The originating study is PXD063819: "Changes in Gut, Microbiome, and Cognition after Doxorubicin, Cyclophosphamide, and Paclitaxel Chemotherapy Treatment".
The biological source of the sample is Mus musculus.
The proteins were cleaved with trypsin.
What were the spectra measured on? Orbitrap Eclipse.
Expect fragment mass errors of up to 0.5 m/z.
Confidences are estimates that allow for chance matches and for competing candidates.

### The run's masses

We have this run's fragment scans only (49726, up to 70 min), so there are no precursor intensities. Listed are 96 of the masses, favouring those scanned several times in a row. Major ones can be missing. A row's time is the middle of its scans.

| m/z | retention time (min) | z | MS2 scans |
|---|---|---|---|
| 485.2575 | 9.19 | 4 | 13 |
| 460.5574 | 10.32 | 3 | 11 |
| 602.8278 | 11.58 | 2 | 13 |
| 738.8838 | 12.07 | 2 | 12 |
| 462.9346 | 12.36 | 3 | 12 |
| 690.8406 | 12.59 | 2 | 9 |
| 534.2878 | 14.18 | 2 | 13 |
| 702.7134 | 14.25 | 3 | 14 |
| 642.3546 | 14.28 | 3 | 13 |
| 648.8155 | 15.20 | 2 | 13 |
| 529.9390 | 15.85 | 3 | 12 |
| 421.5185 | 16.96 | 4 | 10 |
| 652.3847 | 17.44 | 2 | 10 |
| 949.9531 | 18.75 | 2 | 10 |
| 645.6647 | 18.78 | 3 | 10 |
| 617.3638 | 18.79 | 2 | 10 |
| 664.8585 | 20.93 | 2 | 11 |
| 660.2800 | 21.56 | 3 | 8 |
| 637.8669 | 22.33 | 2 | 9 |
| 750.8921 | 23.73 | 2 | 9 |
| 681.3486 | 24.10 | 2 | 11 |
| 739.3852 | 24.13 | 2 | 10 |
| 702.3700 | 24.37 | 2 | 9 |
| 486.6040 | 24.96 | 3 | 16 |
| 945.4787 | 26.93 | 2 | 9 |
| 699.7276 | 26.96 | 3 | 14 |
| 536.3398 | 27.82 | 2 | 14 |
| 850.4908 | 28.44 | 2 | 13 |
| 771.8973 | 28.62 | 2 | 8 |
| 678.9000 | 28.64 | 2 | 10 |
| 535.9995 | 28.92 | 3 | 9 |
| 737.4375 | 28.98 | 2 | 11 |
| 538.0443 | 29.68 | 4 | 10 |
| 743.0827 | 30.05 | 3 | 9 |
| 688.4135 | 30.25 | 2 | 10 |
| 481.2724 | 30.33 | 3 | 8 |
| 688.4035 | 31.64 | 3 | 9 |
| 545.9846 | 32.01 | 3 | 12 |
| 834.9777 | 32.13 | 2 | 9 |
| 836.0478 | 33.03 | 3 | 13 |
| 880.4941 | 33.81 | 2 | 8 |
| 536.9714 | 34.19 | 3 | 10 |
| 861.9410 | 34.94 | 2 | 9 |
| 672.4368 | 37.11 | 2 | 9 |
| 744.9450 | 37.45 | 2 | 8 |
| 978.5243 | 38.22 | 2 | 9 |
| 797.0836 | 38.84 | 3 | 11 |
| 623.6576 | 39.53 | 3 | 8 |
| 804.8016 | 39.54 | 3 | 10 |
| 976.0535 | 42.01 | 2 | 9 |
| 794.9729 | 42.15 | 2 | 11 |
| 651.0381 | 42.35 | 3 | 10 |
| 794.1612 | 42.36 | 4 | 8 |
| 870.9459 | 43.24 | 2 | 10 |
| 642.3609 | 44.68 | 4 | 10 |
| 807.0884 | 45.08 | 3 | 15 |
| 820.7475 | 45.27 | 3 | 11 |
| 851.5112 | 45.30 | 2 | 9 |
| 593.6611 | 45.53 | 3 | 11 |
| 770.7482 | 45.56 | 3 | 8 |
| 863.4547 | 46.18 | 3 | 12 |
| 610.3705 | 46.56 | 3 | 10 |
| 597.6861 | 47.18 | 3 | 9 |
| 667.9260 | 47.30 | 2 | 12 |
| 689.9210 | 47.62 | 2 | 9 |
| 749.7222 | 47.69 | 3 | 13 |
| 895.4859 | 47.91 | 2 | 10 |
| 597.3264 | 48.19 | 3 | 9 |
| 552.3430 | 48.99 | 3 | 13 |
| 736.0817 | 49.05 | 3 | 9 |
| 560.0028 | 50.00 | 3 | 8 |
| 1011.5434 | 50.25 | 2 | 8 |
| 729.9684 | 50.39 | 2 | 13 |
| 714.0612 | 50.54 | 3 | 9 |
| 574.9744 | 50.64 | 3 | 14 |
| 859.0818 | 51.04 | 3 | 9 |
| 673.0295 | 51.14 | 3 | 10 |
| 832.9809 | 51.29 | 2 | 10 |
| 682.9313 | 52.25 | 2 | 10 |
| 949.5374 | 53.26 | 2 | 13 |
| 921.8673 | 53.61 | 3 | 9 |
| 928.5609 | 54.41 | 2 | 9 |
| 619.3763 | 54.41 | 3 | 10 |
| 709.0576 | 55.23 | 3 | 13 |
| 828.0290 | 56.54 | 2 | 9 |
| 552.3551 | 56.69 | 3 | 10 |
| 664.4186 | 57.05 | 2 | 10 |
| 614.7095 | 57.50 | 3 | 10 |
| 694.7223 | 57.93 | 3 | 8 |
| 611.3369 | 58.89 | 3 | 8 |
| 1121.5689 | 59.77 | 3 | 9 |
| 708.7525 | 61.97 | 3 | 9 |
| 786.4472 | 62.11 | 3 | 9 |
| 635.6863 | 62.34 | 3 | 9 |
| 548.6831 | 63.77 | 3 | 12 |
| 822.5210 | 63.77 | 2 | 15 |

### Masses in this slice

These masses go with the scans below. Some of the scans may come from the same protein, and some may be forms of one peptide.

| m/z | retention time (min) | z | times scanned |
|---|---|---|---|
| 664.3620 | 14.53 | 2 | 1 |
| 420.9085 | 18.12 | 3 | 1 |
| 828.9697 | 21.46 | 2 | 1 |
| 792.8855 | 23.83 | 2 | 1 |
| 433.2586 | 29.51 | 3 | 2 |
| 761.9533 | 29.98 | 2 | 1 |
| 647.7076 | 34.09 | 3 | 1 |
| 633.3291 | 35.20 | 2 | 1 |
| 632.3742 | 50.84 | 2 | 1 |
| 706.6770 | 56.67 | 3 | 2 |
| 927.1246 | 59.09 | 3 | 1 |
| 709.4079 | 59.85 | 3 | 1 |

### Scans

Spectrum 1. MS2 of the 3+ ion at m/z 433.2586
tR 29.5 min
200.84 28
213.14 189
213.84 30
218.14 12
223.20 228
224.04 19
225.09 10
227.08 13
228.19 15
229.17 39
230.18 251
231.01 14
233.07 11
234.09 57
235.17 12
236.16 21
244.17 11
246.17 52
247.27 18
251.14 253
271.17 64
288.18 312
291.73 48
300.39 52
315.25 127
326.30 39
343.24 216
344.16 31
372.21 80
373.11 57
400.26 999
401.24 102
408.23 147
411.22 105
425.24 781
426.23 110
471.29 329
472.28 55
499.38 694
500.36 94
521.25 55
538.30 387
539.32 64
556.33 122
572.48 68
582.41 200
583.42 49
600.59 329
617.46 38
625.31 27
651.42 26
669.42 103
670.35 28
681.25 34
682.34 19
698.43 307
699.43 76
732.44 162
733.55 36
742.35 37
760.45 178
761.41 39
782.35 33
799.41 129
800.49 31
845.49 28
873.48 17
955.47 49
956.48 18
Ranked matches:
1. (+229.16)-LGVTC(+57.02)IHIR (0.99)
From: Magnesium-dependent phosphatase 1 (Mdp1, Q9D967)
Peak labels: 213.14 [y3^2+], 271.17 [y2-NH3], 288.18 [y2], 291.73 [b4-H2O^2+], 315.25 [a1], 343.24 [b1], 400.26 [b2 or y6^2+], 408.23 [y3-NH3], 425.24 [y3], 426.23 [y3 isotope], 471.29 [a3], 499.38 [b3], 500.36 [b3 isotope], 538.30 [y4], 539.32 [y4 isotope], 582.41 [b4-H2O], 583.42 [b4-H2O isotope], 698.43 [y5], 699.43 [y5 isotope], 732.44 [a5], 742.35 [b5-H2O], 760.45 [b5], 761.41 [b5 isotope], 782.35 [y6-NH3], 799.41 [y6], 800.49 [y6 isotope], 873.48 [b6], 955.47 [y8], 956.48 [y8 isotope]

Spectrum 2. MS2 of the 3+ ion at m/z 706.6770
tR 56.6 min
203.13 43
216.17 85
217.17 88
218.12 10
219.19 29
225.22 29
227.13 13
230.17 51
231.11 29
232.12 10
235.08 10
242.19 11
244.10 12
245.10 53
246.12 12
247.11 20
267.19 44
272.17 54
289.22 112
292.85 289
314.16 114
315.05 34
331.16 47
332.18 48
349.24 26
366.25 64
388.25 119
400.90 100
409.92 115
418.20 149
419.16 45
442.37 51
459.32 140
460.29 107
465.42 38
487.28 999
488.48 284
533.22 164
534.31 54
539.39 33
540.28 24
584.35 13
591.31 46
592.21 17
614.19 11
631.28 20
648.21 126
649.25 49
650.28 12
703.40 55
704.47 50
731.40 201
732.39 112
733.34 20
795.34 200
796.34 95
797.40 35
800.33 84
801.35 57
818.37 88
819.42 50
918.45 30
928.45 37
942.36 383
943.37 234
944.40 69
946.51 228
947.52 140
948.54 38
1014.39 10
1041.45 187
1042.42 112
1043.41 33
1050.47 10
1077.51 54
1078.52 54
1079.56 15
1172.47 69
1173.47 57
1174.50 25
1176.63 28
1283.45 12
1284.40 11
Ranked matches:
1. (+229.16)-TGVPFSQMVFFDDENR (0.99)
From: Magnesium-dependent phosphatase 1 (Mdp1, Q9D967)
Peak labels: 267.19 [y4^2+], 272.17 [y2-NH3], 289.22 [y2], 292.85 [b4^2+], 331.16 [b1], 388.25 [b2], 409.92 [b6^2+], 418.20 [y3], 419.16 [y3 isotope], 459.32 [a3], 487.28 [b3], 533.22 [y4], 534.31 [y4 isotope], 539.39 [b8^2+], 584.35 [b4], 648.21 [y5], 649.25 [y5 isotope], 703.40 [a5], 731.40 [b5], 732.39 [b5 isotope], 795.34 [y6], 796.34 [y6 isotope], 818.37 [b6], 819.42 [b6 isotope], 928.45 [b7-H2O], 942.36 [y7], 943.37 [y7 isotope], 946.51 [b7], 947.52 [b7 isotope], 1041.45 [y8], 1042.42 [y8 isotope], 1077.51 [b8], 1172.47 [y9], 1173.47 [y9 isotope], 1176.63 [b9]

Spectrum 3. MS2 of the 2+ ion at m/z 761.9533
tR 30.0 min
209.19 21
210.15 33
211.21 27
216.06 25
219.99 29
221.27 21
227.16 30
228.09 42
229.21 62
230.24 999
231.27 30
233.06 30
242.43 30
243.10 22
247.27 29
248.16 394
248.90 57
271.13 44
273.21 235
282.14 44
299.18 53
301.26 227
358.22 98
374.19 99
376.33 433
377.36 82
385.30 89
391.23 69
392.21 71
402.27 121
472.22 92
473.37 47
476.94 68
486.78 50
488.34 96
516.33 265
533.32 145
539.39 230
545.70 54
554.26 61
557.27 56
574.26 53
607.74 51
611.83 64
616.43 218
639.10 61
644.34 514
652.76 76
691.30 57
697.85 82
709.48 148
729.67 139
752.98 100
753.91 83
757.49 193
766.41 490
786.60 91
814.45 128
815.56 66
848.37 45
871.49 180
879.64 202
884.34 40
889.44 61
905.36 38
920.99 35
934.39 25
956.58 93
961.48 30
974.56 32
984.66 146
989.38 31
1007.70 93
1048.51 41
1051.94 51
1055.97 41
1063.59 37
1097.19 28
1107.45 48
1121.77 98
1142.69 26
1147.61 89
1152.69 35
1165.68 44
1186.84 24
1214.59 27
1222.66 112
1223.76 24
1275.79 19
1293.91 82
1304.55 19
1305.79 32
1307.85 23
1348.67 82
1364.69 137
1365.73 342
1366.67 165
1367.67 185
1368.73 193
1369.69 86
Ranked matches:
1. (+229.16)-ATNQIGGLYK(+229.16) (0.99)
From: Integrin alpha-X (Itgax, Q9QXH4)
Peak labels: 273.21 [a1], 301.26 [b1], 358.22 [y1-H2O], 374.19 [a2], 376.33 [y1], 377.36 [y1 isotope], 385.30 [b2-NH3], 402.27 [b2], 488.34 [a3], 516.33 [b3], 539.39 [y2], 616.43 [a4], 644.34 [b4], 709.48 [y4], 752.98 [precursor-H2O^2+], 757.49 [b5], 766.41 [y5], 814.45 [b6], 815.56 [b6 isotope], 871.49 [b7], 879.64 [y6], 956.58 [a8], 984.66 [b8], 1007.70 [y7], 1121.77 [y8], 1147.61 [b9], 1222.66 [y9], 1223.76 [y9 isotope]

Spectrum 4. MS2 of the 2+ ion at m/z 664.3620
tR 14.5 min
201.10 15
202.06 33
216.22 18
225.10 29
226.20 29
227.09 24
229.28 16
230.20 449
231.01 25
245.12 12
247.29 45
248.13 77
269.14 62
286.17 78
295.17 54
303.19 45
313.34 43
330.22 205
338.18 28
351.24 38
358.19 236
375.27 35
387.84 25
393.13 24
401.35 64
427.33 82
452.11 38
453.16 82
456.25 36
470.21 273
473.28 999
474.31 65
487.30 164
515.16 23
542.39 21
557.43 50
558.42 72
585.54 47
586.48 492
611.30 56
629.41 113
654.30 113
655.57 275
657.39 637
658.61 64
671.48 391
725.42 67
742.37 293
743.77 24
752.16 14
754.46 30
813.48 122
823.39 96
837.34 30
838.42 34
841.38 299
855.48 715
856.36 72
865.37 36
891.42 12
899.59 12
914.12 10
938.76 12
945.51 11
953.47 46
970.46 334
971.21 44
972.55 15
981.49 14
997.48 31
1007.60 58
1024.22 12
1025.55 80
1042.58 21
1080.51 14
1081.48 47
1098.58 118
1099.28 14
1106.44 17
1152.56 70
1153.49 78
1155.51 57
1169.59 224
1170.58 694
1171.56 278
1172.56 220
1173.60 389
Ranked matches:
1. (+229.16)-QDIAPSPSQR (0.99)
From: Integrin alpha-X (Itgax, Q9QXH4) (or a close relative)
Peak labels: 286.17 [y2-NH3], 303.19 [y2], 330.22 [a1], 358.19 [b1], 456.25 [b2-NH3], 470.21 [y4-NH3], 473.28 [b2], 474.31 [b2 isotope], 487.30 [y4], 558.42 [a3], 586.48 [b3], 629.41 [a4], 654.30 [y6-NH3], 655.57 [precursor-H2O^2+], 657.39 [b4], 671.48 [y6], 725.42 [y7-NH3], 742.37 [y7], 754.46 [b5], 813.48 [a6], 823.39 [b6-H2O], 838.42 [y8-NH3], 841.38 [b6], 855.48 [y8], 856.36 [y8 isotope], 953.47 [y9-NH3], 970.46 [y9], 1007.60 [b8-H2O], 1025.55 [b8], 1153.49 [b9]

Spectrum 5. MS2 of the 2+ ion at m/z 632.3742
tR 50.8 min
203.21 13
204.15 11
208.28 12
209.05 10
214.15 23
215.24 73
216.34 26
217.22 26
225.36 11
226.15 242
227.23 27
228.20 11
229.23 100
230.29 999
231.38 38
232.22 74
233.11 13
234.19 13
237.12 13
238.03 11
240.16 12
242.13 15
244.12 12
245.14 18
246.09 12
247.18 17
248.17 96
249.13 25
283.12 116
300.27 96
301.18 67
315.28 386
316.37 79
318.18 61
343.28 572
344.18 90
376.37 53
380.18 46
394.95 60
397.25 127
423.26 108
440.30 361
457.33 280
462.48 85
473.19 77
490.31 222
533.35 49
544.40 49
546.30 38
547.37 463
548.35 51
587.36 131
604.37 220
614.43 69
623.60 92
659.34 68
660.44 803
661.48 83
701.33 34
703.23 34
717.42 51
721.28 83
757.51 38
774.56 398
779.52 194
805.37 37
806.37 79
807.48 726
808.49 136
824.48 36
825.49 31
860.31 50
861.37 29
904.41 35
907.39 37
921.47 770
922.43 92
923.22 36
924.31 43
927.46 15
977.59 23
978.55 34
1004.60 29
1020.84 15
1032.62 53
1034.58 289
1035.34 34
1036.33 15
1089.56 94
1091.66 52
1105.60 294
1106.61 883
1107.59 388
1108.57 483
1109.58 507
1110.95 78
Ranked matches:
1. (+229.16)-LFGIFPQGR (0.99)
From: Choline kinase alpha (Chka, O54804)
Peak labels: 214.15 [y2-H2O], 229.23 [y4^2+], 232.22 [y2], 315.28 [a1], 343.28 [b1], 457.33 [y4], 462.48 [a2], 490.31 [b2], 547.37 [b3], 548.35 [b3 isotope], 587.36 [y5-NH3], 604.37 [y5], 623.60 [precursor-H2O^2+], 660.44 [b4], 661.48 [b4 isotope], 717.42 [y6], 757.51 [y7-NH3], 774.56 [y7], 779.52 [a5], 807.48 [b5], 808.49 [b5 isotope], 921.47 [y8], 922.43 [y8 isotope], 1004.60 [a7], 1032.62 [b7], 1089.56 [b8]

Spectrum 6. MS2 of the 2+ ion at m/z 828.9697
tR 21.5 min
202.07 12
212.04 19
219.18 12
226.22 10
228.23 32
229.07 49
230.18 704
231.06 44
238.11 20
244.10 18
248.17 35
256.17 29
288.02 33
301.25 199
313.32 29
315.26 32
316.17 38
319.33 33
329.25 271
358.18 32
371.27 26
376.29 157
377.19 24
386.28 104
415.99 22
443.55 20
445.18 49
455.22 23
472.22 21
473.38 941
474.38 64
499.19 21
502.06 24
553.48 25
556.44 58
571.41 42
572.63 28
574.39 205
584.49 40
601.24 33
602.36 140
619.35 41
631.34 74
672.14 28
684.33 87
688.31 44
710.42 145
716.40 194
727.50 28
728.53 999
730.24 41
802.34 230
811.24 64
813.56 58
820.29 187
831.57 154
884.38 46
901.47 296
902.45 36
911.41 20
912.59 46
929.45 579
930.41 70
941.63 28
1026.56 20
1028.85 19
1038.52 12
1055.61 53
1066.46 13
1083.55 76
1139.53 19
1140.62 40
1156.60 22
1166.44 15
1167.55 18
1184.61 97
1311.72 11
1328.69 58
Ranked matches:
1. (+229.16)-VGSENNVPGTPK(+229.16) (0.99)
From: Integrin alpha-X (Itgax, Q9QXH4)
Peak labels: 301.25 [a1], 329.25 [b1], 376.29 [y1], 377.19 [y1 isotope], 386.28 [b2], 473.38 [y2], 474.38 [y2 isotope], 556.44 [y3-H2O], 574.39 [y3], 602.36 [b4], 631.34 [y4], 688.31 [a5], 710.42 [y5-H2O], 716.40 [b5], 728.53 [y5], 802.34 [a6], 820.29 [precursor-H2O^2+], 901.47 [a7], 911.41 [b7-H2O], 929.45 [b7], 930.41 [b7 isotope], 941.63 [y7], 1026.56 [b8], 1083.55 [b9], 1156.60 [a10], 1184.61 [b10 or y9], 1311.72 [y11-NH3], 1328.69 [y11]

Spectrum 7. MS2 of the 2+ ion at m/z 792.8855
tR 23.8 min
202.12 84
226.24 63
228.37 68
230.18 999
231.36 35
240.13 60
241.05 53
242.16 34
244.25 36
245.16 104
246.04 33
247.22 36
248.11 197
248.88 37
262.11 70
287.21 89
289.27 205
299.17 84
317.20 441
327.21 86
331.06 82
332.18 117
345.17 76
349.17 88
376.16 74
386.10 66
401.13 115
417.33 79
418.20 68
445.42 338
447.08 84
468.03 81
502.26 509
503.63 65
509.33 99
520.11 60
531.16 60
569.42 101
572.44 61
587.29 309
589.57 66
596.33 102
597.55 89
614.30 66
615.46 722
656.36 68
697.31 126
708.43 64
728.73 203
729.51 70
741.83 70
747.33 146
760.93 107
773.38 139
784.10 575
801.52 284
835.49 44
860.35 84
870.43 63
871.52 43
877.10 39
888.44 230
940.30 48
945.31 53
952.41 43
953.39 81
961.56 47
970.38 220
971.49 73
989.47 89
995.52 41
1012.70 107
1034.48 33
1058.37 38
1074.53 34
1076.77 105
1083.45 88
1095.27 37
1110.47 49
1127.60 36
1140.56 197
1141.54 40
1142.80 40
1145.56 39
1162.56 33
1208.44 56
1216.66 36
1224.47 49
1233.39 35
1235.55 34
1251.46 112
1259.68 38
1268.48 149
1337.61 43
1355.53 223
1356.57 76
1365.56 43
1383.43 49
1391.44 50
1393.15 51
Ranked matches:
1. (+229.16)-SQGLWSTSC(+57.02)SSR (0.99)
From: Integrin alpha-X (Itgax, Q9QXH4)
Peak labels: 245.16 [y2-NH3], 262.11 [y2], 289.27 [a1], 317.20 [b1], 332.18 [y3-NH3], 349.17 [y3], 417.33 [a2], 445.42 [b2], 502.26 [b3], 509.33 [y4], 587.29 [a4], 596.33 [y5], 615.46 [b4], 697.31 [y6], 773.38 [a5], 784.10 [precursor-H2O^2+], 801.52 [b5], 870.43 [b6-H2O], 888.44 [b6], 952.41 [y8-H2O], 953.39 [y8-NH3], 961.56 [a7], 970.38 [y8], 989.47 [b7], 1076.77 [b8], 1083.45 [y9], 1140.56 [y10], 1141.54 [y10 isotope], 1251.46 [y11-NH3], 1268.48 [y11]

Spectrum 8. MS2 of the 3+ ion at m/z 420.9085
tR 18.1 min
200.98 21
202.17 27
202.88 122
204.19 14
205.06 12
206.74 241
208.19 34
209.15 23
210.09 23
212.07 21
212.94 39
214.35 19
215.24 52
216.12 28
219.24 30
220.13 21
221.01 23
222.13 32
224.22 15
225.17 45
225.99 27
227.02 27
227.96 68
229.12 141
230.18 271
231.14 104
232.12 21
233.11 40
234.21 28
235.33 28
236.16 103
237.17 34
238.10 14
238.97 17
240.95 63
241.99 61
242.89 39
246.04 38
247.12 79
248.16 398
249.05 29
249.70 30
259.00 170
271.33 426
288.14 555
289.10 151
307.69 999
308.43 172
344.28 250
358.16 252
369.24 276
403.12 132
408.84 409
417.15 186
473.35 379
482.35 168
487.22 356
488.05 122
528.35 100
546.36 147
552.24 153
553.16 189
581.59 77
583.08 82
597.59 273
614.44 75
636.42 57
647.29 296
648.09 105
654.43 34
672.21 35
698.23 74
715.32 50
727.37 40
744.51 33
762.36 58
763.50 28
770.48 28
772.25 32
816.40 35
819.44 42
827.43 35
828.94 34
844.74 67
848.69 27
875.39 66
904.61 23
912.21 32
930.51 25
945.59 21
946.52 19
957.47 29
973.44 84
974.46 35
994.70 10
Ranked matches:
1. (+229.16)-RLDTEELR (0.99)
From: Choline kinase alpha (Chka, O54804)
Peak labels: 288.14 [y2], 307.69 [b3^2+], 358.16 [b4^2+ or a1], 417.15 [y3], 482.35 [b2-NH3], 487.22 [b6^2+], 546.36 [y4], 614.44 [b3], 647.29 [y5], 648.09 [y5 isotope], 715.32 [b4], 762.36 [y6], 763.50 [y6 isotope], 875.39 [y7], 973.44 [b6], 974.46 [b6 isotope]

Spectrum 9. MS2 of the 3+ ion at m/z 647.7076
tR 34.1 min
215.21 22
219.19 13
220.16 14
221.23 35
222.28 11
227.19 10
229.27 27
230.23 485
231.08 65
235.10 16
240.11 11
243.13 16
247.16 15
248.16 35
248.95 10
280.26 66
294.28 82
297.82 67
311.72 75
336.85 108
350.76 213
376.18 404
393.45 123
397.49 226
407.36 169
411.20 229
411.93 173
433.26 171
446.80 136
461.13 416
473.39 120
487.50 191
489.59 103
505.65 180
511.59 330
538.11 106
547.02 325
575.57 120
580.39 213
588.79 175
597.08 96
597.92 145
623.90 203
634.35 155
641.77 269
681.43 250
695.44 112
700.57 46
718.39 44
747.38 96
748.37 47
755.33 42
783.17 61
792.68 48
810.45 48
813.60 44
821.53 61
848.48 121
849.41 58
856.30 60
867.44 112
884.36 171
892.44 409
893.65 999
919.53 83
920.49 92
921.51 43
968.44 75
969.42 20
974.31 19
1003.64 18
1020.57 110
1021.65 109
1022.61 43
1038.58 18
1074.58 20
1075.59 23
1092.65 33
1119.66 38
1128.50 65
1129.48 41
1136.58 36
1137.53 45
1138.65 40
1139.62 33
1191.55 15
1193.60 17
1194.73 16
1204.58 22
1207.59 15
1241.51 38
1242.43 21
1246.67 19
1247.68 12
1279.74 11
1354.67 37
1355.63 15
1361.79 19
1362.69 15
Ranked matches:
1. (+229.16)-K(+229.16)LLC(+57.02)TGDDFGK(+229.16) (0.99)
From: Echinoderm microtubule-associated protein-like 1 (Eml1, Q05BC3)
Peak labels: 294.28 [b1^2+], 350.76 [b2^2+], 376.18 [y1], 407.36 [b3^2+], 433.26 [y2], 487.50 [b4^2+], 538.11 [b5^2+], 580.39 [y3], 623.90 [b7^2+], 641.77 [precursor-H2O^3+], 681.43 [b8^2+], 695.44 [y4], 700.57 [b2], 810.45 [y5], 813.60 [b3], 867.44 [y6], 968.44 [y7], 969.42 [y7 isotope], 1128.50 [y8], 1129.48 [y8 isotope], 1241.51 [y9], 1242.43 [y9 isotope], 1246.67 [b7], 1247.68 [b7 isotope], 1354.67 [y10], 1355.63 [y10 isotope]

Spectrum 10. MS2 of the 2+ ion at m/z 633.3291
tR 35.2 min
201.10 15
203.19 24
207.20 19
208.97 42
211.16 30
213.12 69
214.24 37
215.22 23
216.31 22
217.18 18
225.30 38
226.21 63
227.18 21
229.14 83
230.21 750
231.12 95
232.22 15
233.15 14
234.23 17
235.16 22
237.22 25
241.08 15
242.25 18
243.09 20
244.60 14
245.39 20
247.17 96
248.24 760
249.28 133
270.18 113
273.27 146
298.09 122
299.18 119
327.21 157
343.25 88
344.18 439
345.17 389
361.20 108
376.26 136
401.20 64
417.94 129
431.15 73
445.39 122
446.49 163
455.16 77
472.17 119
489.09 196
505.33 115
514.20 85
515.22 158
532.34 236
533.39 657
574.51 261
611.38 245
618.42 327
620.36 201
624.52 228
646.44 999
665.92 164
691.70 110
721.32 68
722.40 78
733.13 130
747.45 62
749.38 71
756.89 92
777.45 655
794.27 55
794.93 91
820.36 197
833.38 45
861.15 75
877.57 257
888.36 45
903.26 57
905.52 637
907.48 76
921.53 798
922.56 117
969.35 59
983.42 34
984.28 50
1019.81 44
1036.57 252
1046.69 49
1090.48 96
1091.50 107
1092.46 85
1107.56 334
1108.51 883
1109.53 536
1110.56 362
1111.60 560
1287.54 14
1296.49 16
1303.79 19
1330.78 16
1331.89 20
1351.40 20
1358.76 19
Ranked matches:
1. (+229.16)-DTSIMQWR (0.99)
From: Echinoderm microtubule-associated protein-like 1 (Eml1, Q05BC3)
Peak labels: 343.25 [y2-H2O], 344.18 [y2-NH3], 361.20 [y2], 505.33 [a3], 533.39 [b3], 620.36 [y4], 624.52 [precursor-H2O^2+], 646.44 [b4], 749.38 [a5], 777.45 [b5], 820.36 [y6], 877.57 [a6], 905.52 [b6], 921.53 [y7], 922.56 [y7 isotope], 1091.50 [b7], 1092.46 [b7 isotope]

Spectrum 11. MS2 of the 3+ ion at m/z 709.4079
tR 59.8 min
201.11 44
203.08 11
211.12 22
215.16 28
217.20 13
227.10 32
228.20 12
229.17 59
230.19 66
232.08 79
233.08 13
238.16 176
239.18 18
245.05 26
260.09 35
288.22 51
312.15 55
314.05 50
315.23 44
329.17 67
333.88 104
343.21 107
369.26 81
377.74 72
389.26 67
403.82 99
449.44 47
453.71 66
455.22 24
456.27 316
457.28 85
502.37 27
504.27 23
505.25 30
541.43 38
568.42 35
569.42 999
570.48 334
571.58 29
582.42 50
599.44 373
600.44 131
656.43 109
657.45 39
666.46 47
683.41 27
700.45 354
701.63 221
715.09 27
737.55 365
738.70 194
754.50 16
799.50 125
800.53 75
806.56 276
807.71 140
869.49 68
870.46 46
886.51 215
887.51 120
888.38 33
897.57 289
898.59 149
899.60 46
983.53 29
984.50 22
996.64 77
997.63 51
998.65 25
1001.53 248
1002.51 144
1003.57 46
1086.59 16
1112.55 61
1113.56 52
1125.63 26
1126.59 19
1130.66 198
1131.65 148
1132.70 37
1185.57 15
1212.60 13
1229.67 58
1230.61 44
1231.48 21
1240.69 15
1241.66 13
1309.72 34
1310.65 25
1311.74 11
Ranked matches:
1. (+229.16)-LLLPAC(+57.02)VEDSVTPITLR (0.99)
From: Integrin alpha-X (Itgax, Q9QXH4)
Peak labels: 288.22 [y2], 333.88 [b4^2+], 343.21 [b1], 369.26 [b5^2+], 389.26 [y3], 456.27 [b2], 457.28 [b2 isotope], 502.37 [y4], 541.43 [a3], 569.42 [b3], 570.48 [b3 isotope], 599.44 [y5], 600.44 [y5 isotope], 666.46 [b4], 683.41 [y6-NH3], 700.45 [y6], 737.55 [b5], 738.70 [b5 isotope], 799.50 [y7], 800.53 [y7 isotope], 886.51 [y8], 887.51 [y8 isotope], 897.57 [b6], 898.59 [b6 isotope], 983.53 [y9-H2O], 996.64 [b7], 997.63 [b7 isotope], 1001.53 [y9], 1002.51 [y9 isotope], 1112.55 [y10-H2O], 1125.63 [b8], 1126.59 [b8 isotope], 1130.66 [y10], 1131.65 [y10 isotope], 1229.67 [y11], 1230.61 [y11 isotope], 1240.69 [b9], 1241.66 [b9 isotope], 1309.72 [b10-H2O], 1310.65 [b10-H2O isotope]

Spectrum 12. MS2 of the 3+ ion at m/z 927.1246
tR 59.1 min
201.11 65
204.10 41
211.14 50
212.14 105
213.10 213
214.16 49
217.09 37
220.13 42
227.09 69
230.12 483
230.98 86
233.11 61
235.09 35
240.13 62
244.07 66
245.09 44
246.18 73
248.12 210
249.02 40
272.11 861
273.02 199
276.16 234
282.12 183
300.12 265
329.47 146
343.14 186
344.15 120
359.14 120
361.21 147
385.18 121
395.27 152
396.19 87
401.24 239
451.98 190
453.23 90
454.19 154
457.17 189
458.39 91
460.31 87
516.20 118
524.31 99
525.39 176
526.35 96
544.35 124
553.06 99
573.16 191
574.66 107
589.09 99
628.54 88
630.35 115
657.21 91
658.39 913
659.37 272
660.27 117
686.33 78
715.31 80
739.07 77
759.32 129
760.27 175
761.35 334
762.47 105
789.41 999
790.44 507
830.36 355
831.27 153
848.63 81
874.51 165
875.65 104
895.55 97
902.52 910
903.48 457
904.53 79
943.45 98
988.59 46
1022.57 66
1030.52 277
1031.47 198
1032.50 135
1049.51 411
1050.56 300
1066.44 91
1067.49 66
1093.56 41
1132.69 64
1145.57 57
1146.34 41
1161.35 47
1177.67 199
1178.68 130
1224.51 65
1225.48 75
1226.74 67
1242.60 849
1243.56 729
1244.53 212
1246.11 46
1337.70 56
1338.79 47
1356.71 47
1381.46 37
Ranked matches:
1. (+229.16)-GGLSNMLFQC(+57.02)SLPDSIASVGDEPR (0.99)
From: Choline kinase alpha (Chka, O54804)
Peak labels: 201.11 [y3^2+], 272.11 [y2], 401.24 [y3], 457.17 [b3], 516.20 [y4], 544.35 [b4], 573.16 [y5 or y11^2+], 630.35 [a5], 658.39 [b5], 659.37 [b5 isotope], 759.32 [y7], 789.41 [b6], 790.44 [b6 isotope], 830.36 [y8], 831.27 [y8 isotope], 874.51 [a7], 902.52 [b7], 903.48 [b7 isotope], 943.45 [y9], 1030.52 [y10], 1031.47 [y10 isotope], 1049.51 [b8], 1050.56 [b8 isotope], 1132.69 [b20^2+], 1145.57 [y11], 1177.67 [b9], 1178.68 [b9 isotope], 1242.60 [y12], 1243.56 [y12 isotope], 1337.70 [b10], 1338.79 [b10 isotope]

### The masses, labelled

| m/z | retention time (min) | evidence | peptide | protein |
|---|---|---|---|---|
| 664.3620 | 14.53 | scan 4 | (+229.16)-QDIAPSPSQR | Itgax (or a close relative) |
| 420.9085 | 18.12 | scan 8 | (+229.16)-RLDTEELR | Chka |
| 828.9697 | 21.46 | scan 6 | (+229.16)-VGSENNVPGTPK(+229.16) | Itgax |
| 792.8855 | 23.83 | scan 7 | (+229.16)-SQGLWSTSC(+57.02)SSR | Itgax |
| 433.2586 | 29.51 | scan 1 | (+229.16)-LGVTC(+57.02)IHIR | Mdp1 |
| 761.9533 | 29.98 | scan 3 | (+229.16)-ATNQIGGLYK(+229.16) | Itgax |
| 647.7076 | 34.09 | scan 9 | (+229.16)-K(+229.16)LLC(+57.02)TGDDFGK(+229.16) | Eml1 |
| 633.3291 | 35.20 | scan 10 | (+229.16)-DTSIMQWR | Eml1 |
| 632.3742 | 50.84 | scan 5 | (+229.16)-LFGIFPQGR | Chka |
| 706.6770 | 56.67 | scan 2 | (+229.16)-TGVPFSQMVFFDDENR | Mdp1 |
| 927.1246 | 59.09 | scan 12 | (+229.16)-GGLSNMLFQC(+57.02)SLPDSIASVGDEPR | Chka |
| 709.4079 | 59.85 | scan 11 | (+229.16)-LLLPAC(+57.02)VEDSVTPITLR | Itgax |

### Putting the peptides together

- Scans 1 and 2: 2 peptides of Magnesium-dependent phosphatase 1 (Mdp1, Q9D967). These scans cover residues 111-126 and 134-142 of its 164 residues.
- Scans 3, 4, 6, 7 and 11: 5 peptides of Integrin alpha-X (Itgax, Q9QXH4). These scans cover residues 59-68, 563-572, 716-732, 865-876 and 910-921 of its 1169 residues. 1 of the peptides could also come from a close relative.
- Scans 5, 8 and 12: 3 peptides of Choline kinase alpha (Chka, O54804). These scans cover residues 114-137, 192-200 and 209-216 of its 453 residues.
- Scans 9 and 10: 2 peptides of Echinoderm microtubule-associated protein-like 1 (Eml1, Q05BC3). These scans cover residues 751-761 and 805-812 of its 814 residues.